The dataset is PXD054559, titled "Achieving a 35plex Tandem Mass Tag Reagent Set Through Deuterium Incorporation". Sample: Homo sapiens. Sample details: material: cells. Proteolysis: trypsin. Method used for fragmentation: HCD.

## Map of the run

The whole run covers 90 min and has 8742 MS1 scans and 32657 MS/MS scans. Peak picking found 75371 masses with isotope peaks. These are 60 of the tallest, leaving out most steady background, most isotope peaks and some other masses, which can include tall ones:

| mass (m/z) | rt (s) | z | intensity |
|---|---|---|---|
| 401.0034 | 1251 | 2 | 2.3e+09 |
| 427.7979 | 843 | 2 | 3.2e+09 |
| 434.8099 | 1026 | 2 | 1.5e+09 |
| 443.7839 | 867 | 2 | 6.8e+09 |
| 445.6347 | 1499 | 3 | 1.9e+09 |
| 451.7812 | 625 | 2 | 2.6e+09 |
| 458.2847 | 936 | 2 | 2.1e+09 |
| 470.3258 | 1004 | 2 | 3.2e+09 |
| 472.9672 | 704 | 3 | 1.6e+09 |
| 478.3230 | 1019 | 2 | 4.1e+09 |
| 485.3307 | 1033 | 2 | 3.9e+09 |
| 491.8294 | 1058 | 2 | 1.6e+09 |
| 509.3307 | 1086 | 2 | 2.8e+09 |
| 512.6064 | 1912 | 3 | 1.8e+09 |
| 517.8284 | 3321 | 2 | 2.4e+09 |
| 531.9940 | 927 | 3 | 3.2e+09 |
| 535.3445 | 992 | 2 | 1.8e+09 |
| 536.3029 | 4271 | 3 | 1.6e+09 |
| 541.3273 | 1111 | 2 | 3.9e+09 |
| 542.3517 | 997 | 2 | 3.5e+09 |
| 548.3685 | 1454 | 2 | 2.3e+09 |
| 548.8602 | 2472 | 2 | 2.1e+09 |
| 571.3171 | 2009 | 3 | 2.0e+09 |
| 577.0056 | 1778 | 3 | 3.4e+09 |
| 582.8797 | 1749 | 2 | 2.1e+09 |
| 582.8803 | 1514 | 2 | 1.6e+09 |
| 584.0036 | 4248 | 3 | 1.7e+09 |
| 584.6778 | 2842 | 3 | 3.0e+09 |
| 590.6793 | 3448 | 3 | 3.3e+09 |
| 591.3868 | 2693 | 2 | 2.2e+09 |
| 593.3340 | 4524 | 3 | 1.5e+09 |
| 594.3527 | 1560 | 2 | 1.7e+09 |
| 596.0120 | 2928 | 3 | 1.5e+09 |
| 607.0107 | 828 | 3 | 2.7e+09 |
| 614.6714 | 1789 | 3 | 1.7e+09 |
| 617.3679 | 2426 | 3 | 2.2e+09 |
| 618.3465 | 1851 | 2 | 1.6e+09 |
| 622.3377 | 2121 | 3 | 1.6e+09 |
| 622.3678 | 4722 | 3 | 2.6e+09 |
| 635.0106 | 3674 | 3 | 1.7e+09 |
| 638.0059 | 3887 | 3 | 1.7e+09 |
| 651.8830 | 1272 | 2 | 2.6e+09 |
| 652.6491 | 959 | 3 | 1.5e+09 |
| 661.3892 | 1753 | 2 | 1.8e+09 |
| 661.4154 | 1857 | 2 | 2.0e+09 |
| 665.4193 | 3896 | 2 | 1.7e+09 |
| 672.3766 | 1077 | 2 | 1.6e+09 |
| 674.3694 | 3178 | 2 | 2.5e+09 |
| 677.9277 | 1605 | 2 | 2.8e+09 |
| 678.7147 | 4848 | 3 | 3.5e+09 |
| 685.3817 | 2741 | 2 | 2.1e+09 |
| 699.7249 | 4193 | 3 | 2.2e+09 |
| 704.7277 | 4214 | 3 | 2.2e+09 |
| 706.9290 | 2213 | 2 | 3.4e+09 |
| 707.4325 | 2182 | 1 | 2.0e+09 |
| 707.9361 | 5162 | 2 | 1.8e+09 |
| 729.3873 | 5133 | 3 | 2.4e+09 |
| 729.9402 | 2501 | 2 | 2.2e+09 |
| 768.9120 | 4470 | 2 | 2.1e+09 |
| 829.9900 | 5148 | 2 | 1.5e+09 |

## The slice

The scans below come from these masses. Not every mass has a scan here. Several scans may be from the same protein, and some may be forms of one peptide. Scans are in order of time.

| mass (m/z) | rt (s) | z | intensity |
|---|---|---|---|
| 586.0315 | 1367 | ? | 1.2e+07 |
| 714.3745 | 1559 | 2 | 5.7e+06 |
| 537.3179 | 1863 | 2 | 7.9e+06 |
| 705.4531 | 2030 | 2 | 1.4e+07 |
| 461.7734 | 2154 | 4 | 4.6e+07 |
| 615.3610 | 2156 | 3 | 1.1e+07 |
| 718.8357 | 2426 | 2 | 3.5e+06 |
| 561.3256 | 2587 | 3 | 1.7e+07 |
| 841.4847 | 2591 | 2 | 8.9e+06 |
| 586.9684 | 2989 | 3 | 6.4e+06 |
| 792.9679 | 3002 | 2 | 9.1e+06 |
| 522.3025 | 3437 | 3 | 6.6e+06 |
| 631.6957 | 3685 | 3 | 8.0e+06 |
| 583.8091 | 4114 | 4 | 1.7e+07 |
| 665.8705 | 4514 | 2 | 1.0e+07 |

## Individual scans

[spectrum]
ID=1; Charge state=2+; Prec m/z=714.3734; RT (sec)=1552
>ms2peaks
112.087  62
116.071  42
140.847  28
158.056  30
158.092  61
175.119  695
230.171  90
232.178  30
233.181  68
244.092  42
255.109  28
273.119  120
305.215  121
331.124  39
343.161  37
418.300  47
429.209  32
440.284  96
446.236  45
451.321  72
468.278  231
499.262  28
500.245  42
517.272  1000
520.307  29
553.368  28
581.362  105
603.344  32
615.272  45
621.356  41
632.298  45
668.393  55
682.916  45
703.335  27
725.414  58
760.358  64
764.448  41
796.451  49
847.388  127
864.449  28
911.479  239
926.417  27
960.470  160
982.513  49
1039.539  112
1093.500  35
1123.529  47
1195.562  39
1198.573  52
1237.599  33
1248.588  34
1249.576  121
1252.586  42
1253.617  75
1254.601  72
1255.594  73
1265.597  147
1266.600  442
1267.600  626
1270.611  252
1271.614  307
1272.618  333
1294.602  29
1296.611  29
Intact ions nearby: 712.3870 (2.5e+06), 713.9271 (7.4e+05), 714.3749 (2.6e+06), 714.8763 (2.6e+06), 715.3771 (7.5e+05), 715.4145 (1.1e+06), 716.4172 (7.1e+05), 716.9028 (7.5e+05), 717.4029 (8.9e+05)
Top candidate: (+304.21)-YLSGADAGVDR, 0.99
Source protein: BUD13 homolog (BUD13, Q9BRD0)
Annotated peaks: y5 at 517.272, y1 at 175.119, b6 at 911.479, b1 at 468.278, y10 at 960.470, y9 at 847.388, tag ion at 305.215, y2-NH3 at 273.119, b8 at 1039.539, b2 at 581.362, a1 at 440.284, b10 at 1253.617, y8 at 760.358, Imm-R-NH3 at 112.087, y1-NH3 at 158.092, b4 at 725.414, b3 at 668.393, b7 at 982.513, b5 at 796.451, y6-NH3 at 615.272, y6 at 632.298, y4 at 446.236, y5-NH3 at 500.245, internal GAD at 244.092, internal SGAD at 331.124, internal DAGV at 343.161, y4-NH3 at 429.209, y5-H2O at 499.262, a2 at 553.368, y7 at 703.335

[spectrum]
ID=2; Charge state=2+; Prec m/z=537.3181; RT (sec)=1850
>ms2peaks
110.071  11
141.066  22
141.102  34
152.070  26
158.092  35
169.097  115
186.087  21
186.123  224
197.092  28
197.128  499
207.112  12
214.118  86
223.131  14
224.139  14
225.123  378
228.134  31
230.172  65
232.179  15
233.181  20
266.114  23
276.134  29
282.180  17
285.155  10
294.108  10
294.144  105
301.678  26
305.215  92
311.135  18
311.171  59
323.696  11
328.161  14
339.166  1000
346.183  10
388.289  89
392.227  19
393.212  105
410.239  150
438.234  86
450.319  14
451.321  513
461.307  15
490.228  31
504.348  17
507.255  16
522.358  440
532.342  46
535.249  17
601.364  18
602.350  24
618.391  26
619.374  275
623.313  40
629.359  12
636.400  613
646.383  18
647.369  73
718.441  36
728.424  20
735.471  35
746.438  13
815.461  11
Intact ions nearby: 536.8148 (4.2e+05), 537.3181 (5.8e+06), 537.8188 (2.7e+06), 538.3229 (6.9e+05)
Top candidate: no peptide assigned

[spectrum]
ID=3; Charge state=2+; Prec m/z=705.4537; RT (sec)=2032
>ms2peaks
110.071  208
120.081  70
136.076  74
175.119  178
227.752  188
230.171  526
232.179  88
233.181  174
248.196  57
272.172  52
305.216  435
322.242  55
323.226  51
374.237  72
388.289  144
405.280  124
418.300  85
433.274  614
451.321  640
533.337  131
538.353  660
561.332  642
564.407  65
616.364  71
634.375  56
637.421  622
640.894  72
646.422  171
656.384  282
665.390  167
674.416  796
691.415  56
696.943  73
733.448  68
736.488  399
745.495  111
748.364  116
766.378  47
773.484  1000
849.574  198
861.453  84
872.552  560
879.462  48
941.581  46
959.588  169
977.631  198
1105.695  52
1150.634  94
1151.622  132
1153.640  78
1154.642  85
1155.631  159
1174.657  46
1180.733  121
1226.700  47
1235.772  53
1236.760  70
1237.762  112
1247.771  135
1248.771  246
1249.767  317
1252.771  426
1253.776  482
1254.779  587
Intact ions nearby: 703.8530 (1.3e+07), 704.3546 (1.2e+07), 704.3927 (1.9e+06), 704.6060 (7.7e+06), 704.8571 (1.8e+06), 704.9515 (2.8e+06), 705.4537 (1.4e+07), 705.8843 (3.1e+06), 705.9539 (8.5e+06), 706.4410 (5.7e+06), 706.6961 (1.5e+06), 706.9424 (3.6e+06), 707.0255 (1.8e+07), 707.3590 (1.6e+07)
Top candidate: (+304.21)-QQLVVSK(+304.21), 0.99
Source protein: Kelch-like protein 9 (KLHL9, Q9P2J3) (or a close relative)
Annotated peaks: b4 at 773.484, b3 at 674.416, y2 at 538.353, b2 at 561.332, y1 at 451.321, y3 at 637.421, b1 at 433.274, b5 at 872.552, tag ion at 305.216, y4 at 736.488, y5 at 849.574, y6 at 977.631, a3 at 646.422, b6 at 959.588, a2 at 533.337, a1 at 405.280, a4 at 745.495, precursor-NH3^2+ at 696.943, b6-H2O at 941.581

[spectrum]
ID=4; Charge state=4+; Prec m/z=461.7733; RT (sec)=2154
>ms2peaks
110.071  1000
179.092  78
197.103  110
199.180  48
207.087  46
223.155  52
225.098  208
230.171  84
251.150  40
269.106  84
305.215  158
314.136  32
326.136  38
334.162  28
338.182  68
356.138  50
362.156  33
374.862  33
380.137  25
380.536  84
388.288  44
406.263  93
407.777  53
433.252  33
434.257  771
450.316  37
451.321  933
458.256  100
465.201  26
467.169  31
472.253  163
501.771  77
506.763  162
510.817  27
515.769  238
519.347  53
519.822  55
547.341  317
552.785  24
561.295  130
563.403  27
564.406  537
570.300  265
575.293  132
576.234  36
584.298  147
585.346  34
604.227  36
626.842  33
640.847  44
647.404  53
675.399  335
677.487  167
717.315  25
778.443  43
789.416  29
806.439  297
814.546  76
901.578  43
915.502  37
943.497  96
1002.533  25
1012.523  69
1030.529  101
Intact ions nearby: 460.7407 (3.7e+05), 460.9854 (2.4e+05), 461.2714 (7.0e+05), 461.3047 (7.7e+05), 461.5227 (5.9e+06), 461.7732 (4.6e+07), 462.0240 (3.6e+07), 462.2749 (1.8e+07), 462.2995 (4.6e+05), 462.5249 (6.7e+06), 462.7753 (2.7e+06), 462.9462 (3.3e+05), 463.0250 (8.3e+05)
Top candidate: (+304.21)-ELQMHSHLLK(+304.21), 0.99
Source protein: 2-oxoadipate dehydrogenase complex component E1 (DHTKD1, Q96HY7)
Annotated peaks: Imm-H at 110.071, y1 at 451.321, b1 at 434.257, y2 at 564.406, b3 at 675.399, b2 at 547.341, b4 at 806.439, b6^2+ at 515.769, internal HS at 225.098, y3 at 677.487, b5^2+ at 472.253, b6-H2O^2+ at 506.763, tag ion at 305.215, b7^2+ at 584.298, b7-H2O^2+ at 575.293, internal HS-CO at 197.103, b6 at 1030.529, b5 at 943.497, a1 at 406.263, internal MH at 269.106, y4 at 814.546, b6-H2O at 1012.523, internal SHL at 338.182, y6^2+ at 519.822, a2 at 519.347, y4^2+ at 407.777, a3 at 647.404, internal HL-CO at 223.155, internal MHS at 356.138, internal HS-H2O at 207.087, b8^2+ at 640.847, y5 at 901.578, a4 at 778.443, internal HL at 251.150, a5 at 915.502, y7^2+ at 585.346, y8^3+ at 433.252, internal HSH at 362.156, b4-NH3 at 789.416, y6-H2O^2+ at 510.817, a6 at 1002.533

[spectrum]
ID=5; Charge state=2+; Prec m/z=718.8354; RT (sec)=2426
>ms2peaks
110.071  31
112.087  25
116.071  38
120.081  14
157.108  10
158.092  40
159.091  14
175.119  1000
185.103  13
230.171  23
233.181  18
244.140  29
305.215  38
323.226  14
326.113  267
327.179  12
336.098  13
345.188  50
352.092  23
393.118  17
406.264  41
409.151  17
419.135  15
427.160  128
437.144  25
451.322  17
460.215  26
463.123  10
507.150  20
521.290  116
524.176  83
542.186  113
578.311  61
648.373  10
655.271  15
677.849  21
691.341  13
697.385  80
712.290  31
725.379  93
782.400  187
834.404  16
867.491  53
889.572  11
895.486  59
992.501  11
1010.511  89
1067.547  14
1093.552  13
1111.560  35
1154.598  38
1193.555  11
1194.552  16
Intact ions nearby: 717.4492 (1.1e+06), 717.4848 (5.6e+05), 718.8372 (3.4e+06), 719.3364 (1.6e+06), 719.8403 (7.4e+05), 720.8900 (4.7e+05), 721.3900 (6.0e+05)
Top candidate: (+304.21)-TDGFGIDTC(+47.98)R, 0.90
Source protein: Calpain small subunit 1 (CAPNS1, P04632)
Annotated peaks: y1 at 175.119, y2 at 326.113, b5 at 782.400, y3 at 427.160, b2 at 521.290, y4 at 542.186, b4 at 725.379, b7 at 1010.511, y4-H2O at 524.176, a4 at 697.385, b3 at 578.311, b6 at 895.486, a6 at 867.491, b1 at 406.264, y1-NH3 at 158.092, tag ion at 305.215, b8 at 1111.560, y6 at 712.290, Imm-R-NH3 at 112.087, y3-H2O at 409.151, y5 at 655.271, Imm-F at 120.081, b8-H2O at 1093.552, b7-H2O at 992.501, y1-H2O at 157.108

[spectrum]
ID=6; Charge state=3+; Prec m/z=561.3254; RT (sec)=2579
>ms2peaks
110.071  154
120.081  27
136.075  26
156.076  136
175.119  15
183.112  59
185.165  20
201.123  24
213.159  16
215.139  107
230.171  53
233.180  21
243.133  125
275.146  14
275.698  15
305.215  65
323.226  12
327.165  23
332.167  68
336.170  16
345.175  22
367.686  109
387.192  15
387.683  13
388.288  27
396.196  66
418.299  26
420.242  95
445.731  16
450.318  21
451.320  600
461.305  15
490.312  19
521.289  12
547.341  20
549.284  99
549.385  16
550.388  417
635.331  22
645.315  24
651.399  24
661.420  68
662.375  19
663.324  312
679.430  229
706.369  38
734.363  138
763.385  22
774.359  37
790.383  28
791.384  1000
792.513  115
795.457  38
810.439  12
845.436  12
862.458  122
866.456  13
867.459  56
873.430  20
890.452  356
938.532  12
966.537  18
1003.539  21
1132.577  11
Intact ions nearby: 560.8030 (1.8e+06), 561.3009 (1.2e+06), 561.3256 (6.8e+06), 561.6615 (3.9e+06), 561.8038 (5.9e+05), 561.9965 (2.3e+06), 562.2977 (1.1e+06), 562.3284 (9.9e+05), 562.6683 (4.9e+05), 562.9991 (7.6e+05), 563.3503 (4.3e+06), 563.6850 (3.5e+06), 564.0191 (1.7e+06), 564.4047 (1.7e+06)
Top candidate: (+304.21)-DENAGVLEVK(+304.21), 0.99
Source protein: Box C/D snoRNA protein 1 (ZNHIT6, Q9NWK9)
Annotated peaks: b5 at 791.384, y1 at 451.320, y2 at 550.388, b6 at 890.452, b3 at 663.324, y3 at 679.430, b4 at 734.363, internal LE at 243.133, a6 at 862.458, y4 at 792.513, internal LE-CO at 215.139, b2 at 549.284, b1 at 420.242, y3-H2O at 661.420, tag ion at 305.215, a4 at 706.369, b5-NH3 at 774.359, b3-H2O at 645.315, a5 at 763.385, a3 at 635.331, b7 at 1003.539, internal VL-CO at 185.165, b6-NH3 at 873.430, internal VL at 213.159, y2^2+ at 275.698, a2 at 521.289, b8 at 1132.577

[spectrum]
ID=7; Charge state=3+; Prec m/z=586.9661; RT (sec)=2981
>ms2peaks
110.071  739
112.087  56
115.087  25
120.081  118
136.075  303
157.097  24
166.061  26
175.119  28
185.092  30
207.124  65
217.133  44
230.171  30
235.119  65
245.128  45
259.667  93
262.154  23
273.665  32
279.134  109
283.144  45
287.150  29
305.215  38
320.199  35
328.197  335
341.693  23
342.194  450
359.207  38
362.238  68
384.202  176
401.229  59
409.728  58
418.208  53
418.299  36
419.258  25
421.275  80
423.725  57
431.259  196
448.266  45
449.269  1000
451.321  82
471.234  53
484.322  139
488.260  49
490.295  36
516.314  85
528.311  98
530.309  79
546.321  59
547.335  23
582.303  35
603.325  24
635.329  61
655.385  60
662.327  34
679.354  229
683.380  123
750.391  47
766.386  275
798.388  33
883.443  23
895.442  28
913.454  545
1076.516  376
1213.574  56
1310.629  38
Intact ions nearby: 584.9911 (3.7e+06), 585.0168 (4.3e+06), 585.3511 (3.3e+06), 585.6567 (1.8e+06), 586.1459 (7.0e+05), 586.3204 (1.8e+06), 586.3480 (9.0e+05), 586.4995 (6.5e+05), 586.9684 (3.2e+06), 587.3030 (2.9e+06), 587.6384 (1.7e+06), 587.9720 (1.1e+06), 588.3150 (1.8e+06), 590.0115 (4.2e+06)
Top candidate: (+304.21)-GSPHYFSPFRPY, 0.90
Source protein: Serine/arginine-rich splicing factor 9 (SRSF9, Q13242)
Annotated peaks: b2 at 449.269, Imm-H at 110.071, y7 at 913.454, b4^2+ at 342.194, y8 at 1076.516, Imm-Y at 136.075, y6 at 766.386, y5 at 679.354, b2-H2O at 431.259, b4 at 683.380, Imm-F at 120.081, y2 at 279.134, b3-H2O at 528.311, a2 at 421.275, b1 at 362.238, internal PH at 235.119, internal PH-CO at 207.124, a4 at 655.385, internal PFR at 401.229, b3 at 546.321, b5^2+ at 423.725, Imm-R-NH3 at 112.087, y9 at 1213.574, y3-NH3 at 418.208, b6-H2O^2+ at 488.260, internal PF at 245.128, y4-NH3^2+ at 283.144, internal PF-CO at 217.133, y10 at 1310.629, tag ion at 305.215, y4 at 582.303, y5-NH3 at 662.327, internal SP at 185.092, y7-H2O at 895.442, internal SP-CO at 157.097

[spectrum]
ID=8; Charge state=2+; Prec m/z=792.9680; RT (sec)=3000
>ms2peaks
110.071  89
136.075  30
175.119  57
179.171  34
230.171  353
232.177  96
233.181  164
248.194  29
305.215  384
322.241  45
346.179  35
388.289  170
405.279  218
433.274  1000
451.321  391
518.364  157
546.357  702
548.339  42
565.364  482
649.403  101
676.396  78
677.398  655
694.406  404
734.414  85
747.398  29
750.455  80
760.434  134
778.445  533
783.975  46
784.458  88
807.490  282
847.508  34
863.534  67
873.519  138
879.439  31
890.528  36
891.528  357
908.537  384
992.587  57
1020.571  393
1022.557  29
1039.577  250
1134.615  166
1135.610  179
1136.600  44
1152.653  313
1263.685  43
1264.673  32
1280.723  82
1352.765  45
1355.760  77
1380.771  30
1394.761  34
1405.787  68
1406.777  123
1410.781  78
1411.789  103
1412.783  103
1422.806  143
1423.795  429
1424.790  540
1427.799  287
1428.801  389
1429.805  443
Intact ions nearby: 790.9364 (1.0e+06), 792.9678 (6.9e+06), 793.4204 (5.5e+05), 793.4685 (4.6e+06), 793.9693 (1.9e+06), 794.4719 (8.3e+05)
Top candidate: (+304.21)-QLMTLENK(+304.21), 0.99
Source protein: Serine/threonine-protein kinase TAO1 (TAOK1, Q7L7X3)
Annotated peaks: b1 at 433.274, b2 at 546.357, b3 at 677.398, b4 at 778.445, y2 at 565.364, y3 at 694.406, b6 at 1020.571, y1 at 451.321, tag ion at 305.215, y5 at 908.537, b5 at 891.528, y7 at 1152.653, y4 at 807.490, y6 at 1039.577, a1 at 405.279, b7 isotope at 1135.610, b7 at 1134.615, a2 at 518.364, b5-H2O at 873.519, b4-H2O at 760.434, a3 at 649.403, precursor-NH3^2+ at 784.458, a4 at 750.455, y3-H2O at 676.396, a5 at 863.534, y2-NH3 at 548.339, y5-H2O at 890.528, internal LMT at 346.179, y6-NH3 at 1022.557

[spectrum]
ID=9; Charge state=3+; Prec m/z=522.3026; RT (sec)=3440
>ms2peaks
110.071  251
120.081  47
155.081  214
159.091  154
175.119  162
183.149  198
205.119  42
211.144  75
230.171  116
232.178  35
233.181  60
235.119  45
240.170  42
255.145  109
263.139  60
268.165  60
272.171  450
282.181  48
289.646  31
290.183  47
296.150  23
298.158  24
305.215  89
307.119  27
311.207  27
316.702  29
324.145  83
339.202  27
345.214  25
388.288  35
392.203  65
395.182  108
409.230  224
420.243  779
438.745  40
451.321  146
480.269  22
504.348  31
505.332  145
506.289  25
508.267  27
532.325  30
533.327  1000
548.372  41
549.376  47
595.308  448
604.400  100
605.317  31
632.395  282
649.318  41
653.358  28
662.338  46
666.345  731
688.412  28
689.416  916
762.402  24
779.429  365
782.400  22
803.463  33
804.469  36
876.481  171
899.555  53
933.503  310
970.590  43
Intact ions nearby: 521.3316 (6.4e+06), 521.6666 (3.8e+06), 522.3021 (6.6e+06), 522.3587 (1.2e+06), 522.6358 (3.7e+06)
Top candidate: (+304.21)-DLVGPLAWHPR, 0.99
Source protein: NAD-dependent protein deacetylase sirtuin-3, mitochondrial (SIRT3, Q9NTG7)
Annotated peaks: b2 at 533.327, b4 at 689.416, b1 at 420.243, y5 at 666.345, y2 at 272.171, y4 at 595.308, y6 at 779.429, y8 at 933.503, b3 at 632.395, Imm-H at 110.071, y3 at 409.230, internal GP at 155.081, internal PL-CO at 183.149, y7 at 876.481, y1 at 175.119, Imm-W at 159.091, a2 at 505.332, y2-NH3 at 255.145, internal AWH at 395.182, a3 at 604.400, tag ion at 305.215, internal WH at 324.145, internal PL at 211.144, y3-NH3 at 392.203, internal GPL at 268.165, b6 at 899.555, internal PLA at 282.181, internal HP at 235.119, b7 at 970.590, y3^2+ at 205.119, y5-NH3 at 649.318, y7^2+ at 438.745, internal PLAWH at 605.317, y4-NH3^2+ at 289.646, internal GPLA at 339.202, internal LAWH at 508.267, y6-NH3 at 762.402, y4^2+ at 298.158, internal WH-CO at 296.150

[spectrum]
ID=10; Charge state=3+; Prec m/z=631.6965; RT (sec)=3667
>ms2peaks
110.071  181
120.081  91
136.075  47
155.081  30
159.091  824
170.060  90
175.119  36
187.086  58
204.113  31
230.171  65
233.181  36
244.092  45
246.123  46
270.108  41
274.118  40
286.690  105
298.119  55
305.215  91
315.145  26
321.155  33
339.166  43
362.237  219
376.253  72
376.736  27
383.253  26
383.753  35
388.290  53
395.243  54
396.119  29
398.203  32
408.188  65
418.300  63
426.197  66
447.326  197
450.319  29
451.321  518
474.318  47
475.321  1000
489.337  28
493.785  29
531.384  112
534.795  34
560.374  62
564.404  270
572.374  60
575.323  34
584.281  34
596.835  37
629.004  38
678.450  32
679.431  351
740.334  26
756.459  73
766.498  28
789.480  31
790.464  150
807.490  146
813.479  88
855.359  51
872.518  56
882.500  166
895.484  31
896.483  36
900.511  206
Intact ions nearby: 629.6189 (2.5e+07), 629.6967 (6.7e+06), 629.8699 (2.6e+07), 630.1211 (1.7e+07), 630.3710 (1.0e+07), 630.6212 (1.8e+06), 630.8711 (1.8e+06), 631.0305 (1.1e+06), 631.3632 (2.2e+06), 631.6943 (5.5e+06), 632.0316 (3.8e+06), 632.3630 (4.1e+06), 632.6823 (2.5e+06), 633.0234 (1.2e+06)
Top candidate: (+304.21)-GLPPSGSWQDLK(+304.21), 0.99
Source protein: Serine/arginine-rich splicing factor 9 (SRSF9, Q13242) (or a close relative)
Annotated peaks: b2 at 475.321, Imm-W at 159.091, y1 at 451.321, y3 at 679.431, y2 at 564.404, b1 at 362.237, b7 at 900.511, a2 at 447.326, b7-H2O at 882.500, y4-NH3 at 790.464, y4 at 807.490, tag ion at 305.215, b6 at 813.479, b5 at 756.459, internal PPSGS at 426.197, b3 at 572.374, a7 at 872.518, y4-H2O^2+ at 395.243, internal SW-CO at 246.123, internal QD at 244.092, internal PPSG at 339.166, internal SW at 274.118, y4-H2O at 789.480, internal WQ at 315.145

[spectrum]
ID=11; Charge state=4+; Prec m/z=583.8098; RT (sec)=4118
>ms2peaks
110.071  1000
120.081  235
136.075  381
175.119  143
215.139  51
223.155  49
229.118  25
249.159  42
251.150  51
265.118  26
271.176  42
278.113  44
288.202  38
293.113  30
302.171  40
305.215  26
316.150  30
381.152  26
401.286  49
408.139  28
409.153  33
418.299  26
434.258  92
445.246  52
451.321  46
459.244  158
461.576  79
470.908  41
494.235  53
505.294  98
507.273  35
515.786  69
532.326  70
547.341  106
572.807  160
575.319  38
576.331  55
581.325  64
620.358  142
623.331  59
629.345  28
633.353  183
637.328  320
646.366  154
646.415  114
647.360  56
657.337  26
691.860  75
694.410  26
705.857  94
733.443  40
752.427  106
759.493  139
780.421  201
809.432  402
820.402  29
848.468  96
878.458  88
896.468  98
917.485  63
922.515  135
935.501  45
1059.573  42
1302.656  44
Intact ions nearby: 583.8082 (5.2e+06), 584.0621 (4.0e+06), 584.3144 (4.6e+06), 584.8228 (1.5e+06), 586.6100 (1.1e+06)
Top candidate: (+304.21)-EAAGFHLNEHLYNMIIR, 0.99
Source protein: Calpain small subunit 1 (CAPNS1, P04632)
Annotated peaks: Imm-H at 110.071, y6 at 809.432, Imm-Y at 136.075, b9^2+ at 637.328, Imm-F at 120.081, b5 at 780.421, b4 at 633.353, b8^2+ at 572.807, b6^2+ at 459.244, y5 at 646.366, y1 at 175.119, y7 at 922.515, a5 at 752.427, b2 at 505.294, b10^2+ at 705.857, b1 at 434.258, y4 at 532.326, b7^2+ at 515.786, b6 at 917.485, b3 at 576.331, internal HLNE at 494.235, internal HL at 251.150, y3 at 401.286, internal HL-CO at 223.155, internal YN at 278.113, y10 at 1302.656, y8 at 1059.573, y2-NH3 at 271.176, b10^3+ at 470.908, y2 at 288.202, internal YNM at 409.153, y5-NH3 at 629.345, internal NEH at 381.152, tag ion at 305.215

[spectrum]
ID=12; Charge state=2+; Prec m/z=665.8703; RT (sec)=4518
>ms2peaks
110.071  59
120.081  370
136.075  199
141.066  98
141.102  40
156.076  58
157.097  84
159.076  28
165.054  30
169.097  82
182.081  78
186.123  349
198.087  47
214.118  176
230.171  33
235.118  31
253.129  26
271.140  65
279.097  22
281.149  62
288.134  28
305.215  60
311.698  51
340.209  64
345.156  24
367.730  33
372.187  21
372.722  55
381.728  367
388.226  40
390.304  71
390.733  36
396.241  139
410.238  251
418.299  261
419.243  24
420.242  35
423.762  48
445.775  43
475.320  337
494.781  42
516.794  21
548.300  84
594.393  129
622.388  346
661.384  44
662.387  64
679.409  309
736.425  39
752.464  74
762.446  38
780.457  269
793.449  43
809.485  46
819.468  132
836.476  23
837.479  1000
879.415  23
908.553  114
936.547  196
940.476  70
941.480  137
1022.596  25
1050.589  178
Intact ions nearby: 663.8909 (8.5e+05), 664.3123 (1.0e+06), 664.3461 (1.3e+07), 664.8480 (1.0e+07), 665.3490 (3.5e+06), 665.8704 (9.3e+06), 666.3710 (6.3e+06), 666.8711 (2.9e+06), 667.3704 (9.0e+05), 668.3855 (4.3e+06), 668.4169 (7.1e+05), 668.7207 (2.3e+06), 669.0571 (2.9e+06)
Top candidate: (+304.21)-LGFGTGVNVY, 0.99
Source protein: Lymphokine-activated killer T-cell-originated protein kinase (PBK, Q96KB5)
Annotated peaks: b6 at 837.479, Imm-F at 120.081, internal VN-CO at 186.123, b3 at 622.388, b2 at 475.320, b4 at 679.409, b5 at 780.457, b1 at 418.299, Imm-Y at 136.075, b7 at 936.547, b8 at 1050.589, internal VN at 214.118, b6-H2O at 819.468, a3 at 594.393, a7 at 908.553, internal GT-H2O at 141.066, internal GV at 157.097, y1 at 182.081, a5 at 752.464, a1 at 390.304, internal GVN at 271.140, y2 at 281.149, tag ion at 305.215, a6 at 809.485, b5-H2O at 762.446, internal GT at 159.076, a8 at 1022.596, internal TGVN at 372.187

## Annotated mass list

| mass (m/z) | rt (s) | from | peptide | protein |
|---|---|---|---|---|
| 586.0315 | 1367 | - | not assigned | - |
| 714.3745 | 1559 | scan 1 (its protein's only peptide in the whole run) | (+304.21)-YLSGADAGVDR | BUD13 (rests on one peptide) |
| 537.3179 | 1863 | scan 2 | not assigned | - |
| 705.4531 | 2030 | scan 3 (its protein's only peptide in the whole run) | (+304.21)-QQLVVSK(+304.21) | KLHL9 (or a close relative) (rests on one peptide) |
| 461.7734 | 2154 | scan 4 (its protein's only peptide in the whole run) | (+304.21)-ELQMHSHLLK(+304.21) | DHTKD1 (rests on one peptide) |
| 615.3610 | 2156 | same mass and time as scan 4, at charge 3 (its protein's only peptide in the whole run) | (+304.21)-ELQMHSHLLK(+304.21) | DHTKD1 (rests on one peptide) |
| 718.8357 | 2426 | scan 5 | (+304.21)-TDGFGIDTC(+47.98)R | CAPNS1 |
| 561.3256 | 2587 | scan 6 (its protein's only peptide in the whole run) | (+304.21)-DENAGVLEVK(+304.21) | ZNHIT6 (rests on one peptide) |
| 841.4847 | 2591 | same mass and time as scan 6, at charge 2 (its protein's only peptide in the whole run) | (+304.21)-DENAGVLEVK(+304.21) | ZNHIT6 (rests on one peptide) |
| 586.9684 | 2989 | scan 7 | (+304.21)-GSPHYFSPFRPY | SRSF9 |
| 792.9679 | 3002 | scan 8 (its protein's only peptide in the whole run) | (+304.21)-QLMTLENK(+304.21) | TAOK1 (rests on one peptide) |
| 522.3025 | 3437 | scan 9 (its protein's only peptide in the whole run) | (+304.21)-DLVGPLAWHPR | SIRT3 (rests on one peptide) |
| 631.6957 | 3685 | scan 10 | (+304.21)-GLPPSGSWQDLK(+304.21) | SRSF9 (or a close relative) |
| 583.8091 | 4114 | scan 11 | (+304.21)-EAAGFHLNEHLYNMIIR | CAPNS1 |
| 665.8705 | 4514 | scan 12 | (+304.21)-LGFGTGVNVY | PBK |

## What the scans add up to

- Scans 5 and 11: 2 peptides of Calpain small subunit 1 (CAPNS1, P04632). These scans cover residues 136-145 and 199-215 of its 268 residues.
- Scans 7 and 10: 2 peptides of Serine/arginine-rich splicing factor 9 (SRSF9, Q13242). These scans cover residues 117-128 and 210-221 of its 221 residues. 1 of the peptides could also come from a close relative.